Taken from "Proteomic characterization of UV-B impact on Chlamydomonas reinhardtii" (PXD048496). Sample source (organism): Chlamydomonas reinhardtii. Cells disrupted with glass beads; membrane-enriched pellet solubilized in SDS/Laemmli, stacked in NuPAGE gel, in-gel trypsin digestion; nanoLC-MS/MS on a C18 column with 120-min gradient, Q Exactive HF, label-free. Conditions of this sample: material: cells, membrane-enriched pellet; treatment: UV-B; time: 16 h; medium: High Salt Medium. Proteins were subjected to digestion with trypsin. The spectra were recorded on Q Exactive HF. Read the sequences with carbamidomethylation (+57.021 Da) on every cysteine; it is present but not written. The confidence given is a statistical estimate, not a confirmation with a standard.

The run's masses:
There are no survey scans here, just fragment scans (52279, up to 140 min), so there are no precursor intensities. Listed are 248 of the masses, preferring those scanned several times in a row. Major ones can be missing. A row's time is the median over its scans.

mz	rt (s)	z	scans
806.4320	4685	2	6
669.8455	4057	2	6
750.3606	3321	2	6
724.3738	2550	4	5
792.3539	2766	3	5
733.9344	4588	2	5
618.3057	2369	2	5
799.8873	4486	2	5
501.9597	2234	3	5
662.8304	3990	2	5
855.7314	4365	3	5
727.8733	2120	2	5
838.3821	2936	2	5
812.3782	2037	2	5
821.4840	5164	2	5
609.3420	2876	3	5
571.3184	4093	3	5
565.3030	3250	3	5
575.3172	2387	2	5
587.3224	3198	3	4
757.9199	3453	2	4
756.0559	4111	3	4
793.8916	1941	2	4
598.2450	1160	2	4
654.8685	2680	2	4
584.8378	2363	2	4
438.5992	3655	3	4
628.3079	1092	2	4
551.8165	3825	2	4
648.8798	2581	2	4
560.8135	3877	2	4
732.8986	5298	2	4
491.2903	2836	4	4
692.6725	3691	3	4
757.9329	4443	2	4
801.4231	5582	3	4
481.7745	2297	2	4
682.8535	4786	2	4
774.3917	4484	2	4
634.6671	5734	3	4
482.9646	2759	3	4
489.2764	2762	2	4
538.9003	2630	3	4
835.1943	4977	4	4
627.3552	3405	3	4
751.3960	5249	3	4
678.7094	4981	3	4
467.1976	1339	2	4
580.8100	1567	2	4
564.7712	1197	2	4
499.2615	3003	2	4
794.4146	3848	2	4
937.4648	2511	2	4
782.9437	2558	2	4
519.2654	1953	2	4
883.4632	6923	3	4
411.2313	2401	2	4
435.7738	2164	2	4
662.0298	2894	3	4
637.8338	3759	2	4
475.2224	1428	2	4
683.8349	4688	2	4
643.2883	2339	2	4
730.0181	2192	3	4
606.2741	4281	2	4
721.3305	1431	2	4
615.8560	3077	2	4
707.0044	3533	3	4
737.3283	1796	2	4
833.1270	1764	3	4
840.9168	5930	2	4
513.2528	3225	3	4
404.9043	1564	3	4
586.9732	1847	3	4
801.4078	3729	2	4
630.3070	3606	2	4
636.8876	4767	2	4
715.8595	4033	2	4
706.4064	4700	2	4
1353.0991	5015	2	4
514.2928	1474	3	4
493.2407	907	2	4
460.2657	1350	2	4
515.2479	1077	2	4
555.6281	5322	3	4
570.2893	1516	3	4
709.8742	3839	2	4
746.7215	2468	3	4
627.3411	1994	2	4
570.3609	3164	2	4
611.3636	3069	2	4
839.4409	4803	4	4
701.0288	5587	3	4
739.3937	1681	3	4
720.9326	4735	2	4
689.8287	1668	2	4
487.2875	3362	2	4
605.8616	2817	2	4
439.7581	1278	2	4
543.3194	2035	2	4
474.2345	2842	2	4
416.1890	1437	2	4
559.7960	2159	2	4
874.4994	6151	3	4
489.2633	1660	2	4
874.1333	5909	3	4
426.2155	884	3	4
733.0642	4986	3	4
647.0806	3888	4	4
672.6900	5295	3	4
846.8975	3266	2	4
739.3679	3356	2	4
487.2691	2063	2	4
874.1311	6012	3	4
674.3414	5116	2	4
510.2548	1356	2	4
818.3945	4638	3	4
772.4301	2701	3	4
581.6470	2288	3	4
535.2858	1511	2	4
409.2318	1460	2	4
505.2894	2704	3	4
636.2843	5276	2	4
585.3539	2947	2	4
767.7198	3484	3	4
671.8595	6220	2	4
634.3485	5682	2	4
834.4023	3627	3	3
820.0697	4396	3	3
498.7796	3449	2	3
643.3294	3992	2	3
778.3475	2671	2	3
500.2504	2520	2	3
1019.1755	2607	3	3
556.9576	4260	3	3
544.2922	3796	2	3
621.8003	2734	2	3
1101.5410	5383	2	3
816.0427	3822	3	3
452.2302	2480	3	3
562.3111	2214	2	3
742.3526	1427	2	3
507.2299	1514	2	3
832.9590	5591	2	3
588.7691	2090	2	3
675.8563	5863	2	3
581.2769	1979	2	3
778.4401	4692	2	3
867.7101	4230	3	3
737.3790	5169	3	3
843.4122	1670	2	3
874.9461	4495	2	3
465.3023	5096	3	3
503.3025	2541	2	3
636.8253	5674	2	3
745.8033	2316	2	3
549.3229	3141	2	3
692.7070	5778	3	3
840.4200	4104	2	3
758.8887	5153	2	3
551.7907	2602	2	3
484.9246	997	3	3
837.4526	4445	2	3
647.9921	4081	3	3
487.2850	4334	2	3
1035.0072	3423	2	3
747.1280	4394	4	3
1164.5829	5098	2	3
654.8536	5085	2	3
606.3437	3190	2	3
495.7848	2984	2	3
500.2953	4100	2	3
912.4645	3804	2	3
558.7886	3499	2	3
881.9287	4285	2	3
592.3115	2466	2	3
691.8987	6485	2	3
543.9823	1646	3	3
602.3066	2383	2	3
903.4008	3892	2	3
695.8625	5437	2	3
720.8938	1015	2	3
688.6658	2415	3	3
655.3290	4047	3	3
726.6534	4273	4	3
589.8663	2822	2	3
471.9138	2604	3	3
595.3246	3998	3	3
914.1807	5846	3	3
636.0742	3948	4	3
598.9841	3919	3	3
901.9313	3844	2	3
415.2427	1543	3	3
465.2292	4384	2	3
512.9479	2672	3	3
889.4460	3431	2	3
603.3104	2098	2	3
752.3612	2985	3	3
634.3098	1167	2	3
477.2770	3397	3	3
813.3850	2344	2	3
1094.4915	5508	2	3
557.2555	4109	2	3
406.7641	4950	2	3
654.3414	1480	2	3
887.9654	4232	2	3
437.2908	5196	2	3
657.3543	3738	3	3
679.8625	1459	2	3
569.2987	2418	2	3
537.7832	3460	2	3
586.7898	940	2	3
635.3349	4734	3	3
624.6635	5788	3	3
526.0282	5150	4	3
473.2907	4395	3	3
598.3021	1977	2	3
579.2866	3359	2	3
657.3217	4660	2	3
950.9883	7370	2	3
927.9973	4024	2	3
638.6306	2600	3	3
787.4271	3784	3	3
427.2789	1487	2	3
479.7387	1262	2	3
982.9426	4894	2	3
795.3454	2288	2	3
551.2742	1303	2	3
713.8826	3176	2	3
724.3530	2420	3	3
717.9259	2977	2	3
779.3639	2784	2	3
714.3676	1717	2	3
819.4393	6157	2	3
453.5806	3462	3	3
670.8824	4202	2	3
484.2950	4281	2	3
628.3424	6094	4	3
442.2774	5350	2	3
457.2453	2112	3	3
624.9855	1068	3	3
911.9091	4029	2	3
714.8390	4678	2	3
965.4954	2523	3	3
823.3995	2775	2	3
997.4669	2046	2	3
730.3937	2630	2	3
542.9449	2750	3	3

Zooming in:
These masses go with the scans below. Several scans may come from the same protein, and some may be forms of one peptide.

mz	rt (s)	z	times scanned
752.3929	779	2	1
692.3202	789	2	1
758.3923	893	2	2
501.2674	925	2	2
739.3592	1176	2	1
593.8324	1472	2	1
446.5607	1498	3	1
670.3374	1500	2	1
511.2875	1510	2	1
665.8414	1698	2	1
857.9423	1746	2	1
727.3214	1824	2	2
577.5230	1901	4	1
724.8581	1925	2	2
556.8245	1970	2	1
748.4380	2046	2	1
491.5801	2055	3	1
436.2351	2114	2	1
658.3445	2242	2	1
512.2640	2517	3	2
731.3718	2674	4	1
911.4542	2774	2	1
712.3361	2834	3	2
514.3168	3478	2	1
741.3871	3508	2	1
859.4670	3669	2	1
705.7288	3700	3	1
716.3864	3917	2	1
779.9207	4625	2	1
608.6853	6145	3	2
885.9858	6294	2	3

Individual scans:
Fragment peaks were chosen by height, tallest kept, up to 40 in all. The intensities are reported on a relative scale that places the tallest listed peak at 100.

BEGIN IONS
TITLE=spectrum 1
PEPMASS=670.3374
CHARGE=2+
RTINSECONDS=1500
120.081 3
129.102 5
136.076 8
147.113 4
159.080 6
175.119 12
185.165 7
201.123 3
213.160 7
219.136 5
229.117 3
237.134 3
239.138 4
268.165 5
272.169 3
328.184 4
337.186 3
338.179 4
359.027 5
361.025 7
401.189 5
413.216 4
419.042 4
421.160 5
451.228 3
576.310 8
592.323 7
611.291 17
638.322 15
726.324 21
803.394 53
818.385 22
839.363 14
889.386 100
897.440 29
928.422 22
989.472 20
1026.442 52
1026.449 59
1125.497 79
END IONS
Potential peptides:
- IVVHYDCLYR as its M+2 isotope (confidence 99%)
Explained peaks: {"175.119": "y1+", "338.179": "y2+", "611.291": "y4+", "726.324": "y5+", "889.386": "y6+", "1026.449": "y7+", "1125.497": "y8+", "213.160": "b2+", "185.165": "a2+", "237.134": "int. VH", "136.076": "Imm-Y"}

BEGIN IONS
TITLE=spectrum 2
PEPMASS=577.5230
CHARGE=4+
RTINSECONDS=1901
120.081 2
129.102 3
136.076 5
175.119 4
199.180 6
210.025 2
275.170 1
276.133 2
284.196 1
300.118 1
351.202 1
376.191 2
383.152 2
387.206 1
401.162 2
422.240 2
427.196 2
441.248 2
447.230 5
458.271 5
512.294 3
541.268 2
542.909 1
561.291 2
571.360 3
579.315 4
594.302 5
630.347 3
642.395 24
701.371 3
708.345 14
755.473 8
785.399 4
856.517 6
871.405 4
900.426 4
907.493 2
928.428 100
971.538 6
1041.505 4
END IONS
Potential peptides: not identified
A peptide near this m/z would explain some peaks: SPDTIAIPSVR, 2+, precursor 578.32. Ions: y1+ 175.119, b3+ 300.118, y4+ 458.271, y5+ 571.360, y6+ 642.395, y7+ 755.473

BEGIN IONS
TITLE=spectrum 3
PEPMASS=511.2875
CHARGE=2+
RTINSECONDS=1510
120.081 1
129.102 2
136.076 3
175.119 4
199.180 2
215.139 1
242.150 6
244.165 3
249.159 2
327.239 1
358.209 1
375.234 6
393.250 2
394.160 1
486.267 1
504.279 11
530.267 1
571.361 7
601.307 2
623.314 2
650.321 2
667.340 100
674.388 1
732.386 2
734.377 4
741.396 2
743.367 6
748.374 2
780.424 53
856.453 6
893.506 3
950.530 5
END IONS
Potential peptides:
- AGLIYETVR (confidence 99%)
Explained peaks: {"175.119": "y1+", "375.234": "y3+", "504.279": "y4+", "667.340": "y5+", "780.424": "y6+", "893.506": "y7+", "950.530": "y8+", "242.150": "b3+", "358.209": "y3-NH3+", "486.267": "y4-H2O+", "394.160": "int. YET", "136.076": "Imm-Y"}

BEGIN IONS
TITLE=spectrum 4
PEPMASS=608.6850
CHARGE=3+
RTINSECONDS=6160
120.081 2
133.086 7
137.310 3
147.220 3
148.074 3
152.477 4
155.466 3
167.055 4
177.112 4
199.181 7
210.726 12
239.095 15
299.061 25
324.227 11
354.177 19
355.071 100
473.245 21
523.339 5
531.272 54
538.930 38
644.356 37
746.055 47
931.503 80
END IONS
Potential peptides:
- LLTPQQIVTSVIPCVR (confidence 60%)
Explained peaks: {"531.272": "y4+", "644.356": "y5+", "931.503": "y8+", "199.181": "a2+", "354.177": "int. PQQ"}

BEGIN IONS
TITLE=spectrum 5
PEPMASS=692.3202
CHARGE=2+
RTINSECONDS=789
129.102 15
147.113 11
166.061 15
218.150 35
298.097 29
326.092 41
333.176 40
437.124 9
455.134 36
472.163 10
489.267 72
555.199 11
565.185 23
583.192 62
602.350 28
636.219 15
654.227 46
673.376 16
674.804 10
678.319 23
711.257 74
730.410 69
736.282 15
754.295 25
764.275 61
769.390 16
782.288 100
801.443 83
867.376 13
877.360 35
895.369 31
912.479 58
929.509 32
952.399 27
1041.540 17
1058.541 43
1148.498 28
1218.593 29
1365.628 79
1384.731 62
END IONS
Potential peptides:
- (+27.99)-HCEQAGAIGVDAK (confidence 90%)
Explained peaks: {"147.113": "y1+", "218.150": "y2+", "333.176": "y3+", "489.267": "y5+", "602.350": "y6+", "730.410": "y8+", "801.443": "y9+", "929.509": "y10+", "1058.541": "y11+", "166.061": "b1+", "326.092": "b2+", "455.134": "b3+", "583.192": "b4+", "654.227": "b5+", "711.257": "b6+", "782.288": "b7+", "895.369": "b8+", "952.399": "b9+", "129.102": "y1-H2O+", "912.479": "y10-NH3+", "437.124": "b3-H2O+", "565.185": "b4-H2O+", "636.219": "b5-H2O+", "764.275": "b7-H2O+", "877.360": "b8-H2O+", "298.097": "a2+", "555.199": "a4+", "754.295": "a7+", "867.376": "a8+"}

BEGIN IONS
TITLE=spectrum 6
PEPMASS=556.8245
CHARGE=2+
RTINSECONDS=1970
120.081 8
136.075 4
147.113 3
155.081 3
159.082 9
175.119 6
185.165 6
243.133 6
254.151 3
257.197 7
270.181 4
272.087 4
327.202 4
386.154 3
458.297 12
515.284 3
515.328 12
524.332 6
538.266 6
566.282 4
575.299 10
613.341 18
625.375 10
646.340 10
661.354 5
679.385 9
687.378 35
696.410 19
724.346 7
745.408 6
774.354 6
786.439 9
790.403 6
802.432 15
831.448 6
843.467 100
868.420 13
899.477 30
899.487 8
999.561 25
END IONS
Potential peptides:
- (+27.99)-IKGVGDVLAGR (confidence 60%)
- IK(+27.99)GVGDVLAGR (confidence 30%)
The fragments leave the site open.
Explained peaks for the first candidate: {"175.119": "y1+", "515.328": "y5+", "687.378": "y7+", "786.439": "y8+", "843.467": "y9+", "270.181": "b2+", "327.202": "b3+"}

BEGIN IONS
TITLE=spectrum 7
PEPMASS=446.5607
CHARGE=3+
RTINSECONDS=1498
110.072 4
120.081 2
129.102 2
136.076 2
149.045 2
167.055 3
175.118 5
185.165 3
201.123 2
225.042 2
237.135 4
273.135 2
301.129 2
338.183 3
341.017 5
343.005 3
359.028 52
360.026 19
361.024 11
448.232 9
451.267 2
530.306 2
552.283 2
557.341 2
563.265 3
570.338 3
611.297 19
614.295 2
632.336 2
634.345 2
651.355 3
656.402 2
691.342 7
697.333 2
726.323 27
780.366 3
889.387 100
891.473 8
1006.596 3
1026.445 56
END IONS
Potential peptides:
- IVVHYDCLYR (confidence 99%)
Explained peaks: {"175.118": "y1+", "338.183": "y2+", "451.267": "y3+", "611.297": "y4+", "726.323": "y5+", "889.387": "y6+", "1026.445": "y7+", "563.265": "y8++", "185.165": "a2+", "237.135": "int. VH", "273.135": "int. HY-CO", "301.129": "int. HY", "110.072": "Imm-H", "136.076": "Imm-Y"}

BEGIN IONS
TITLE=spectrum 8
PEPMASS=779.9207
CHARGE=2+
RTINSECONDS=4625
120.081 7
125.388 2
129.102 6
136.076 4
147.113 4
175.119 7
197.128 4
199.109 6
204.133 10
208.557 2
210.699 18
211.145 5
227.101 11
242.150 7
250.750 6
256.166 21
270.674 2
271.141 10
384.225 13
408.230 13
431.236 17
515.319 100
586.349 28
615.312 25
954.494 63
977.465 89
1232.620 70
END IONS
Potential peptides:
- AALAGVVMEMAPTLGK (confidence 99%)
Explained peaks: {"147.113": "y1+", "204.133": "y2+", "515.319": "y5+", "586.349": "y6+", "977.465": "y9+", "1232.620": "y12+", "256.166": "b3+", "384.225": "b5+", "129.102": "y1-H2O+", "199.109": "int. PT", "242.150": "int. LAG"}

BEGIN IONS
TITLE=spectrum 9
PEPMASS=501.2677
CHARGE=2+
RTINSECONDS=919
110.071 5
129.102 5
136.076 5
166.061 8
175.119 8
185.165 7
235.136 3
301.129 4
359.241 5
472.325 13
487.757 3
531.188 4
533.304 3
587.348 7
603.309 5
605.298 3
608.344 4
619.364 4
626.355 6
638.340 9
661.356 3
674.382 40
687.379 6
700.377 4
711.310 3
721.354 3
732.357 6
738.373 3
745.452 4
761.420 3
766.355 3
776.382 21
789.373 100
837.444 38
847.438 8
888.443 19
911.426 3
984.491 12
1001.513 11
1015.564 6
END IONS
Potential peptides:
- LVGEEDLAR (confidence 99%)
Explained peaks: {"175.119": "y1+", "359.241": "y3+", "603.309": "y5+", "732.357": "y6+", "789.373": "y7+", "888.443": "y8+", "738.373": "b7-H2O+", "185.165": "a2+"}

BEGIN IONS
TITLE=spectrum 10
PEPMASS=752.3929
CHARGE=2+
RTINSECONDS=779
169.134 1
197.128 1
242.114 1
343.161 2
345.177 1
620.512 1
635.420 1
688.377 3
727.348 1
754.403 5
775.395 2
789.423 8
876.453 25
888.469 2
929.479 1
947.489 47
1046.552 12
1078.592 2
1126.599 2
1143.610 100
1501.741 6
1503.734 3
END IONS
Potential peptides:
- ATSTPVASTSNAGAIR (confidence 90%)
Explained peaks: {"688.377": "y7+", "789.423": "y8+", "876.453": "y9+", "947.489": "y10+", "1046.552": "y11+", "1143.610": "y12+", "929.479": "y10-H2O+", "242.114": "b3-H2O+", "343.161": "b4-H2O+", "169.134": "int. PV-CO", "197.128": "int. PV"}

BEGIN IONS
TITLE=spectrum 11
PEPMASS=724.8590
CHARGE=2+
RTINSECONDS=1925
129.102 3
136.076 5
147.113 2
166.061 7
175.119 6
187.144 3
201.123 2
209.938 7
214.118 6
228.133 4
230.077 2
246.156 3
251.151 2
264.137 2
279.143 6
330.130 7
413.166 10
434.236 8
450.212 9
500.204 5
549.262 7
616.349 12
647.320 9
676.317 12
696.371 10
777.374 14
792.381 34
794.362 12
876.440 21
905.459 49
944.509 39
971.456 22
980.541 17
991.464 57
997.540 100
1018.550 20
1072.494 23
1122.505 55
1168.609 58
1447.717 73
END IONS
Potential peptides:
- GGVIMDVTTAEEAR (confidence 99%)
Explained peaks: {"175.119": "y1+", "246.156": "y2+", "676.317": "y6+", "777.374": "y7+", "876.440": "y8+", "991.464": "y9+", "1122.505": "y10+", "214.118": "b3+", "330.130": "int. AEE"}

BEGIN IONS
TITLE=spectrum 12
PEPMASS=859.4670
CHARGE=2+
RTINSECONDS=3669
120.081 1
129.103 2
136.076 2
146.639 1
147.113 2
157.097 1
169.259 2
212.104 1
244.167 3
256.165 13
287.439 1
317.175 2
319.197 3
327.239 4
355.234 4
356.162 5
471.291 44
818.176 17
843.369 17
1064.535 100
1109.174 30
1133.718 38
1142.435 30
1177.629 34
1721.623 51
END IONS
Potential peptides:
- GVVVWIGSGYTQPNLK (confidence 90%)
Explained peaks: {"147.113": "y1+", "471.291": "y4+", "1064.535": "y10+", "1177.629": "y11+", "157.097": "b2+", "256.165": "b3+", "355.234": "b4+", "129.103": "a2+", "327.239": "a4+", "212.104": "int. PN", "136.076": "Imm-Y"}

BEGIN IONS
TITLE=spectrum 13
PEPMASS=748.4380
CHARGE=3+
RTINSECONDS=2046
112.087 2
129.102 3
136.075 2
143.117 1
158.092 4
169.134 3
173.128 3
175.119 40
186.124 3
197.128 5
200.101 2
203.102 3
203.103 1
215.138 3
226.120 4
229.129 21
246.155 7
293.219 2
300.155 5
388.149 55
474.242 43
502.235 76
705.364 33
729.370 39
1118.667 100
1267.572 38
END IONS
Potential peptides: unknown

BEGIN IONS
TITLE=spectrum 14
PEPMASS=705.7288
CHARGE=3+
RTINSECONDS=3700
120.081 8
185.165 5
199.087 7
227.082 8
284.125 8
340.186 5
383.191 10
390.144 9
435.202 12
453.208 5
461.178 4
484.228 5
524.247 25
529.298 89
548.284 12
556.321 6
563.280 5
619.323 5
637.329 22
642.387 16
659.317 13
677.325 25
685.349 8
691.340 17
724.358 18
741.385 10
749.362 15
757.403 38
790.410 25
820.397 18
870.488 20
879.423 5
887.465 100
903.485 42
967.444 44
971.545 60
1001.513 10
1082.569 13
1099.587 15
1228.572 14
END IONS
Potential peptides:
- IVKDFTAQIQTLDIPGEVK (confidence 90%)
Explained peaks: {"529.298": "y5+", "642.387": "y6+", "757.403": "y7+", "870.488": "y8+", "971.545": "y9+", "1099.587": "y10+", "903.485": "b8+", "1082.569": "y10-NH3+", "185.165": "a2+", "284.125": "int. PGE", "383.191": "int. DIPG", "120.081": "Imm-F"}
Probably mixed in: SIHDALSQDFNPLELCQK, 3+, precursor 705.68. Ions: y3+ 435.202, b4+ 453.208, b5+ 524.247, y4+ 548.284, b6+ 637.329, y5+ 677.325, b7+ 724.358, y6+ 790.410, y7+ 887.465, b9+ 967.444

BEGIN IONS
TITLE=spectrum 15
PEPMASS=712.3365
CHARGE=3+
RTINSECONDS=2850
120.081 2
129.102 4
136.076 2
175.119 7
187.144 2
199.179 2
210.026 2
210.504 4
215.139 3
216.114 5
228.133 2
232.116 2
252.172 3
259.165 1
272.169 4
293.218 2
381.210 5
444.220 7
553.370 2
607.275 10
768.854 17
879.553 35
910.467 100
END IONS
Potential peptides: none found

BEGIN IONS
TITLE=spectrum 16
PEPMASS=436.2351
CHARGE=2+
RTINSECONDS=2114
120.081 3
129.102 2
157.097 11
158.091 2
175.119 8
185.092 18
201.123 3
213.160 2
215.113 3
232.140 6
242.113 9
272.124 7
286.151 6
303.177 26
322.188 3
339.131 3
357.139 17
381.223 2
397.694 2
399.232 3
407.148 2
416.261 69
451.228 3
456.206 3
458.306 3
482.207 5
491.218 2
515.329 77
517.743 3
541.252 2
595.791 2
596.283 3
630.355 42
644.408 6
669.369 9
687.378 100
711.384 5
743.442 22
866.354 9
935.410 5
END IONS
Potential peptides:
- (+27.99)-GVGDVLAGR (confidence 85%)
Explained peaks: {"175.119": "y1+", "232.140": "y2+", "303.177": "y3+", "416.261": "y4+", "515.329": "y5+", "630.355": "y6+", "687.378": "y7+", "185.092": "b2+", "242.113": "b3+", "357.139": "b4+", "456.206": "b5+", "158.091": "y1-NH3+", "215.113": "y2-NH3+", "286.151": "y3-NH3+", "399.232": "y4-NH3+", "669.369": "y7-H2O+", "339.131": "b4-H2O+", "157.097": "a2+", "213.160": "int. VL", "272.124": "int. VGD"}

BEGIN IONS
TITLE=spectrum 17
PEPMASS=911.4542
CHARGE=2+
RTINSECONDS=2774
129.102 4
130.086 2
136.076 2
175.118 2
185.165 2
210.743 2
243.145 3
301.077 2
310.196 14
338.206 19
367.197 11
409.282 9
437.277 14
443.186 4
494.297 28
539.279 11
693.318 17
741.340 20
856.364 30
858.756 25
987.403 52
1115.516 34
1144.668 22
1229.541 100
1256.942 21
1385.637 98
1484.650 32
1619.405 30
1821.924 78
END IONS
Potential peptides:
- (-17.03)-QLIVGVNKMDSDTAGYK (confidence 99%)
Explained peaks: {"367.197": "y3+", "539.279": "y5+", "741.340": "y7+", "856.364": "y8+", "987.403": "y9+", "1115.516": "y10+", "1229.541": "y11+", "1385.637": "y13+", "693.318": "y13++", "338.206": "b3+", "437.277": "b4+", "494.297": "b5+", "129.102": "y1-H2O+", "130.086": "y1-NH3+", "409.282": "a4+", "243.145": "int. NK", "136.076": "Imm-Y"}

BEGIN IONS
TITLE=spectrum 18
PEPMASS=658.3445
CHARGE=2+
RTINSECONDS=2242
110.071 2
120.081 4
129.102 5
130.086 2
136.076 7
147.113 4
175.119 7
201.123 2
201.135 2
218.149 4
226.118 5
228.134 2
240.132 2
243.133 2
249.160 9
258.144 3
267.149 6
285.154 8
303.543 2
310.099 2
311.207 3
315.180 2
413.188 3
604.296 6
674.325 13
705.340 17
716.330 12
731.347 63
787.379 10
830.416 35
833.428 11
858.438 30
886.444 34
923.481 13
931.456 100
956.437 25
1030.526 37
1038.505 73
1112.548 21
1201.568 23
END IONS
Potential peptides:
- GVQVTVGPWTDR as its M+1 isotope (confidence 99%)
Explained peaks: {"175.119": "y1+", "674.325": "y5+", "731.347": "y6+", "830.416": "y7+", "931.456": "y8+", "1030.526": "y9+", "285.154": "b3+", "267.149": "b3-H2O+", "129.102": "a2+", "201.123": "int. VT", "228.134": "int. VQ", "240.132": "int. TVG-H2O", "258.144": "int. TVG"}

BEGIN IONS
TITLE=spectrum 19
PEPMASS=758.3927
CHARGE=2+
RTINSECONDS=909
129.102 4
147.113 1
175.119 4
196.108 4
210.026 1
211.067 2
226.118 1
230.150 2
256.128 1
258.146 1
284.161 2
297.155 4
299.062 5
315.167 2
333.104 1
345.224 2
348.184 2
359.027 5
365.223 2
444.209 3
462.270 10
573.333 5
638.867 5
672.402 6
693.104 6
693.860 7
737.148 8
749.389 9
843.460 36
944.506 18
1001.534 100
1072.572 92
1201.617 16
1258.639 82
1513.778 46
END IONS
Potential peptides:
- (+27.99)-TKGEAGTGNVVEAVR (confidence 80%)
Explained peaks: {"175.119": "y1+", "345.224": "y3+", "573.333": "y5+", "672.402": "y6+", "843.460": "y8+", "944.506": "y9+", "1001.534": "y10+", "1072.572": "y11+", "1201.617": "y12+", "1258.639": "y13+", "693.860": "y14++", "258.146": "b2+", "315.167": "b3+", "444.209": "b4+", "297.155": "b3-H2O+", "230.150": "a2+", "749.389": "precursor-H2O++"}

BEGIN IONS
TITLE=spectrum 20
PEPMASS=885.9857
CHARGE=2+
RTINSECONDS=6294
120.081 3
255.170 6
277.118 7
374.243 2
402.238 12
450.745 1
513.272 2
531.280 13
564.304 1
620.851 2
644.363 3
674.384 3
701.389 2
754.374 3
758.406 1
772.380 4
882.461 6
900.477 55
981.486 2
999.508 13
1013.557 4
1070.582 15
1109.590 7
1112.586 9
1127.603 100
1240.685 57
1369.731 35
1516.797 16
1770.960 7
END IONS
Potential peptides:
- (+27.99)-LLFELGGIPERELEK (confidence 85%)
Explained peaks: {"674.384": "y5+", "900.477": "y7+", "450.745": "y7++", "1013.557": "y8+", "1070.582": "y9+", "1127.603": "y10+", "564.304": "y10++", "1240.685": "y11+", "620.851": "y11++", "1369.731": "y12+", "1516.797": "y13+", "255.170": "b2+", "402.238": "b3+", "531.280": "b4+", "644.363": "b5+", "701.389": "b6+", "758.406": "b7+", "882.461": "y7-H2O+", "1109.590": "y10-H2O+", "513.272": "b4-H2O+", "374.243": "a3+", "1770.960": "precursor+", "277.118": "int. FE", "754.374": "int. PERELE", "120.081": "Imm-F"}

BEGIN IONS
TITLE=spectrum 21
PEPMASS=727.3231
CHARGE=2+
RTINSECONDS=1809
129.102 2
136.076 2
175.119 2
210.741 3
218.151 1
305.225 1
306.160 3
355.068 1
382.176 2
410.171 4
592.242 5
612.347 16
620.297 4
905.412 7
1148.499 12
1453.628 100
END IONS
Potential peptides:
- (+27.99)-ERYDEIANEMR (confidence 30%)
Explained peaks: {"175.119": "y1+", "306.160": "y2+", "620.297": "y5+", "592.242": "b4+", "905.412": "b7+", "1148.499": "b9+", "136.076": "Imm-Y"}

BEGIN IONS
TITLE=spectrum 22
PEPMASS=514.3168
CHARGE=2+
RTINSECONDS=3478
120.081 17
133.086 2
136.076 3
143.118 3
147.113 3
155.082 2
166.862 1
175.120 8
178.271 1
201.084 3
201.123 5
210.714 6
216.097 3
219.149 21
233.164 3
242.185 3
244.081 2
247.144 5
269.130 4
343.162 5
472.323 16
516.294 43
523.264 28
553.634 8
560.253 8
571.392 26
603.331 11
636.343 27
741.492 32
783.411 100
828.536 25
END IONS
Potential peptides:
- AGASGLVALLR (confidence 99%)
Explained peaks: {"175.120": "y1+", "472.323": "y4+", "571.392": "y5+", "741.492": "y7+", "828.536": "y8+", "216.097": "int. GAS"}

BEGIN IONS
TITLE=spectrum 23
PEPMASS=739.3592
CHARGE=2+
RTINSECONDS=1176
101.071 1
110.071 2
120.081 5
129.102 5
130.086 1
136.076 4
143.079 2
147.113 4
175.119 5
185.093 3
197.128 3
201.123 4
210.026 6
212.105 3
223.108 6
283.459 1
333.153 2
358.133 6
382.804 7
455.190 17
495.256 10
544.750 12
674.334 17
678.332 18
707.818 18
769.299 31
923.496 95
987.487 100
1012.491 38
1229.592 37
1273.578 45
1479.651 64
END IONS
Potential peptides: unknown

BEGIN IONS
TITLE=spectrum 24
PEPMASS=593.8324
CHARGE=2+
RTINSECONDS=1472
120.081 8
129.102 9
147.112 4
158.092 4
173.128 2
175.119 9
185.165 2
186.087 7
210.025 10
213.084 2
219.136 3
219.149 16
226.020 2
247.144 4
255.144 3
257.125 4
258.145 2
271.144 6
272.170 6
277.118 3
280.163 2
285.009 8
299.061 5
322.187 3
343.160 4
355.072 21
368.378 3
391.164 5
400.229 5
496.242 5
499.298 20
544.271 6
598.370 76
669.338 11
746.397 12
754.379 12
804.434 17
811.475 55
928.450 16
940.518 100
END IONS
Potential peptides:
- VFENVVVQPR (confidence 99%)
Explained peaks: {"175.119": "y1+", "272.170": "y2+", "400.229": "y3+", "499.298": "y4+", "598.370": "y5+", "811.475": "y7+", "940.518": "y8+", "247.144": "b2+", "158.092": "y1-NH3+", "255.144": "y2-NH3+", "219.149": "a2+", "277.118": "int. FE", "343.160": "int. ENV", "391.164": "int. FEN", "120.081": "Imm-F"}

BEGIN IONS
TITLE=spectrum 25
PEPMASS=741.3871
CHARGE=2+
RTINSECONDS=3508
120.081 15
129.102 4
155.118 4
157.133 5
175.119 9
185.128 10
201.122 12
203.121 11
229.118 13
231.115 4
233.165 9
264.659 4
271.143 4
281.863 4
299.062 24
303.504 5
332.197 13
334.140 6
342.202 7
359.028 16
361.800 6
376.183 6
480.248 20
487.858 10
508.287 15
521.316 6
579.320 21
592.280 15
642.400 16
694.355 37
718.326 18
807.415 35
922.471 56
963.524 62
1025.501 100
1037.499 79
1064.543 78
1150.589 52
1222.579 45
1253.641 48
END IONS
Potential peptides:
- IAFLDGNTAVM(+31.99)LGK (confidence 40%)
Explained peaks: {"480.248": "y4+", "579.320": "y5+", "922.471": "y9+", "1037.499": "y10+", "1150.589": "y11+", "185.128": "b2+", "332.197": "b3+", "129.102": "y1-H2O+", "157.133": "a2+", "120.081": "Imm-F"}

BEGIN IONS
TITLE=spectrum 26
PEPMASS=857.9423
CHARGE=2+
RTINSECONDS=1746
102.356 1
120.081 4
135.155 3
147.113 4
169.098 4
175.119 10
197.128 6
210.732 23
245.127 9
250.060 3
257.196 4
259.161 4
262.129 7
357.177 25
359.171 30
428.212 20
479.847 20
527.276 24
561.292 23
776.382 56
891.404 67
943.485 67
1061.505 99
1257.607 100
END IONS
Potential peptides:
- VPFNPVVADGSAAGATGGK (confidence 90%)
Explained peaks: {"147.113": "y1+", "561.292": "y7+", "776.382": "y10+", "891.404": "y11+", "1061.505": "y13+", "1257.607": "y15+", "197.128": "b2+", "245.127": "int. PF", "120.081": "Imm-F"}

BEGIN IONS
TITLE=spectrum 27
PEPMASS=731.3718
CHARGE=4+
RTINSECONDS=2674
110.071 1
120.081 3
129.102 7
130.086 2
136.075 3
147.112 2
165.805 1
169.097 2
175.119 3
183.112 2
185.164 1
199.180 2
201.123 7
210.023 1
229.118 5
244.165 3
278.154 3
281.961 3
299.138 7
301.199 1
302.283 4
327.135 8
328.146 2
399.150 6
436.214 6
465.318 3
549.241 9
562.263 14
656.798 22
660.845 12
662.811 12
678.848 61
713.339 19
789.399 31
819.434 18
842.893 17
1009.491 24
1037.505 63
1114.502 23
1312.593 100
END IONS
Potential peptides:
- VEQGVVKPGDEVIFLPTHT(+27.99)TANPCTGK (confidence 15%)
- VEQGVVKPGDEVIFLPTHTT(+27.99)ANPCTGK (confidence 15%)
- VEQGVVKPGDEVIFLPT(+27.99)HTTANPCTGK (confidence 5%)
The fragments leave the site open.
Explained peaks for the first candidate: {"147.112": "y1+", "562.263": "y5+", "1114.502": "y10+", "1312.593": "y12+", "656.798": "y12++", "713.339": "y13++", "229.118": "b2+", "129.102": "y1-H2O+", "130.086": "y1-NH3+", "549.241": "y10-NH3++", "201.123": "a2+", "399.150": "int. PGDE", "110.071": "Imm-H", "120.081": "Imm-F"}

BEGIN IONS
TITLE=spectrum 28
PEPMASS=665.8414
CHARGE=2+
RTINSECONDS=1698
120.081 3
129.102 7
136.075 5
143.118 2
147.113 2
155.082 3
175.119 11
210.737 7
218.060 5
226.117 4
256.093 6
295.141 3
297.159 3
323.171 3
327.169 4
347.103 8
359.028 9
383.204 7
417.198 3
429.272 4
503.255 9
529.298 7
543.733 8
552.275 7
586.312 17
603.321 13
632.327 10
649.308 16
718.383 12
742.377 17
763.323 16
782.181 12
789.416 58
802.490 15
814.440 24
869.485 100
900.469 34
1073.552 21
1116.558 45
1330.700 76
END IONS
Potential peptides:
- TLSESGAVGPWAR (confidence 90%)
Explained peaks: {"175.119": "y1+", "529.298": "y4+", "586.312": "y5+", "900.469": "y9+", "1116.558": "y11+"}

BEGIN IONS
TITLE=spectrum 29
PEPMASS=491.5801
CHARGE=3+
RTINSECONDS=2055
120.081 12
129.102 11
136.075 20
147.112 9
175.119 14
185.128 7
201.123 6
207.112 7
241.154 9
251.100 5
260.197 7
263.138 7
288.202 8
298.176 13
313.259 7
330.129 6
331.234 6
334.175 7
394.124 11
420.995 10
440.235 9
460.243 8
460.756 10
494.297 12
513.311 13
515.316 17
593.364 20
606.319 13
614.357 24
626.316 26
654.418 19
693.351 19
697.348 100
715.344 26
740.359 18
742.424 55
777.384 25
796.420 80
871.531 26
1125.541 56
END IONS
Potential peptides:
- LAYDDVVAWHQR (confidence 99%)
Explained peaks: {"175.119": "y1+", "440.235": "y3+", "626.316": "y4+", "697.348": "y5+", "796.420": "y6+", "1125.541": "y9+", "185.128": "b2+", "330.129": "int. DDV", "394.124": "int. YDD", "136.075": "Imm-Y"}

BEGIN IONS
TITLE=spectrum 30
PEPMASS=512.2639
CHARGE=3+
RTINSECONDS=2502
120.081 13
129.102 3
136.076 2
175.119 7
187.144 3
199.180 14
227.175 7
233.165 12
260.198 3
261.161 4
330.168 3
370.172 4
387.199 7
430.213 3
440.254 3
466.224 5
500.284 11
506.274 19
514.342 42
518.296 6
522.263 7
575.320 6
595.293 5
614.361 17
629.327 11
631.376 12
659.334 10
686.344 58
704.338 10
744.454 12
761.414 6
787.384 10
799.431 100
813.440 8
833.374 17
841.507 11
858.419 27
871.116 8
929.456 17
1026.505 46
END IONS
Potential peptides:
- FLFTPAAQHEFAR (confidence 99%)
Explained peaks: {"175.119": "y1+", "522.263": "y4+", "659.334": "y5+", "330.168": "y5++", "787.384": "y6+", "858.419": "y7+", "929.456": "y8+", "1026.505": "y9+", "261.161": "b2+", "233.165": "a2+", "120.081": "Imm-F"}

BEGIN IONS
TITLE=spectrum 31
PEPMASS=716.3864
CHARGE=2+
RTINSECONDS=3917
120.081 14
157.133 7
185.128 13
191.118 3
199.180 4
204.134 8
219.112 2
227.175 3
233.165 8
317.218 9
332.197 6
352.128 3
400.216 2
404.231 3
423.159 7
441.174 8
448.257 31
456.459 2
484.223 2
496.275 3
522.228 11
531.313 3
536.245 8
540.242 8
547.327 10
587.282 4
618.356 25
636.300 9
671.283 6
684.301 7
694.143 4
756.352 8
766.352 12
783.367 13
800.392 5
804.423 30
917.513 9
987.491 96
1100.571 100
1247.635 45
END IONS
Potential peptides:
- IAFLD(-18.01)GNTAVMLGK (confidence 70%)
- IAFLDGNT(-18.01)AVMLGK (confidence 15%)
The fragments leave the site open.
Explained peaks for the first candidate: {"204.134": "y2+", "317.218": "y3+", "448.257": "y4+", "547.327": "y5+", "987.491": "y10+", "1100.571": "y11+", "1247.635": "y12+", "185.128": "b2+", "332.197": "b3+", "157.133": "a2+", "191.118": "int. AF-CO", "219.112": "int. AF", "120.081": "Imm-F"}

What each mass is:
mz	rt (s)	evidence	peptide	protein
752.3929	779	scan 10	ATSTPVASTSNAGAIR	1-(5-phosphoribosyl)-5-[(5-phosphoribosylamino)methylideneamino] imidazole-4-carboxamide isomerase HISN3, chloroplastic (A8JDM6)
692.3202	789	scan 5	(+27.99)-HCEQAGAIGVDAK	RPL10A
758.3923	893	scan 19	(+27.99)-TKGEAGTGNVVEAVR (uncertain)	pyridoxal 5'-phosphate synthase (glutamine hydrolyzing) (A0A2K3CWZ6), if the peptide is right
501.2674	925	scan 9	LVGEEDLAR	Uncharacterized protein (A8HYN3)
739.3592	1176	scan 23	unlabelled	-
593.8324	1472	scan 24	VFENVVVQPR	Sbp
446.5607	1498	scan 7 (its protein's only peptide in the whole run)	IVVHYDCLYR	peptidylprolyl isomerase (A0A2K3DCA6) (rests on one peptide)
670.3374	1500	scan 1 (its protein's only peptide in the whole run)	IVVHYDCLYR as its M+2 isotope	peptidylprolyl isomerase (A0A2K3DCA6) (rests on one peptide)
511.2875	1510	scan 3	AGLIYETVR	Hydroxyproline-rich cell wall protein (A0A2K3CSG2)
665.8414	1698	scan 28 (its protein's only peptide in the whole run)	TLSESGAVGPWAR	Uncharacterized protein (A0A2K3CQG3) (rests on one peptide)
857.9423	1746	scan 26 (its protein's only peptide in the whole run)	VPFNPVVADGSAAGATGGK	Uncharacterized protein (A0A2K3DHS1) (rests on one peptide)
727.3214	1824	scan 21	(+27.99)-ERYDEIANEMR (only a guess)	Elongation factor Tu, chloroplastic (A0A2K3D3E1), if the peptide is right
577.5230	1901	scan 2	unlabelled	-
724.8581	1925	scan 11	GGVIMDVTTAEEAR	pyridoxal 5'-phosphate synthase (glutamine hydrolyzing) (A0A2K3CWZ6)
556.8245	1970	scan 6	(+27.99)-IKGVGDVLAGR (site uncertain)	Elongation factor Tu, chloroplastic (A0A2K3D3E1)
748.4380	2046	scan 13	unlabelled	-
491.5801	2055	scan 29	LAYDDVVAWHQR	1-(5-phosphoribosyl)-5-[(5-phosphoribosylamino)methylideneamino] imidazole-4-carboxamide isomerase HISN3, chloroplastic (A8JDM6)
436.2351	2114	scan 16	(+27.99)-GVGDVLAGR	Elongation factor Tu, chloroplastic (A0A2K3D3E1)
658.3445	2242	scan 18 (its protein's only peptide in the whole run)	GVQVTVGPWTDR as its M+1 isotope	threonine--tRNA ligase (A0A2K3D985) (rests on one peptide)
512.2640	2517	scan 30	FLFTPAAQHEFAR	Sbp
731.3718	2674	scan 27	VEQGVVKPGDEVIFLPTHT(+27.99)TANPCTGK (only a guess)	Elongation factor Tu, chloroplastic (A0A2K3D3E1), if the peptide is right
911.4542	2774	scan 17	(-17.03)-QLIVGVNKMDSDTAGYK	Elongation factor Tu, chloroplastic (A0A2K3D3E1)
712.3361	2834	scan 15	unlabelled	-
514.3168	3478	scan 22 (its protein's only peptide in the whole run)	AGASGLVALLR	Uncharacterized protein (A0A2K3D1X5) (rests on one peptide)
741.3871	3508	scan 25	IAFLDGNTAVM(+31.99)LGK (only a guess)	Elongation factor Tu, chloroplastic (A0A2K3D3E1), if the peptide is right
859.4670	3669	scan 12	GVVVWIGSGYTQPNLK	Hydroxyproline-rich cell wall protein (A0A2K3CSG2)
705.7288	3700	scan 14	IVKDFTAQIQTLDIPGEVK	Elongation factor Tu, chloroplastic (A0A2K3D3E1)
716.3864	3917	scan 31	IAFLD(-18.01)GNTAVMLGK (site uncertain)	Elongation factor Tu, chloroplastic (A0A2K3D3E1)
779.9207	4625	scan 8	AALAGVVMEMAPTLGK	Phosphatase PP2A regulatory subunit A/Splicing factor 3B subunit 1-like HEAT repeat domain-containing protein (A0A2K3D8G0)
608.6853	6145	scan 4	LLTPQQIVTSVIPCVR (uncertain)	Phosphatase PP2A regulatory subunit A/Splicing factor 3B subunit 1-like HEAT repeat domain-containing protein (A0A2K3D8G0), if the peptide is right
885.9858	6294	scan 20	(+27.99)-LLFELGGIPERELEK	Elongation factor Tu, chloroplastic (A0A2K3D3E1)

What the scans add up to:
- Scans 3 and 12: 2 peptides of Hydroxyproline-rich cell wall protein (CHLRE_16g693500v5, A0A2K3CSG2). These scans cover residues 42-50 and 206-221 of its 421 residues.
- Scans 6, 14, 16, 17, 20 and 31: 6 peptides of Elongation factor Tu, chloroplastic (CHLRE_12g498600v5, A0A2K3D3E1). These scans cover residues 66-80, 193-209, 308-318, 394-412 and 482-495 of its 502 residues. Scans 21, 25 and 27 may belong here too.
- Scans 10 and 29: 2 peptides of 1-(5-phosphoribosyl)-5-[(5-phosphoribosylamino)methylideneamino] imidazole-4-carboxamide isomerase HISN3, chloroplastic (CHLRE_12g495300v5, A8JDM6). These scans cover residues 19-34 and 281-292 of its 305 residues.
- Scans 24 and 30: 2 peptides of Chloroplast sulfate-binding protein (Sbp, Q6QJE0). These scans cover residues 297-306 and 382-394 of its 467 residues.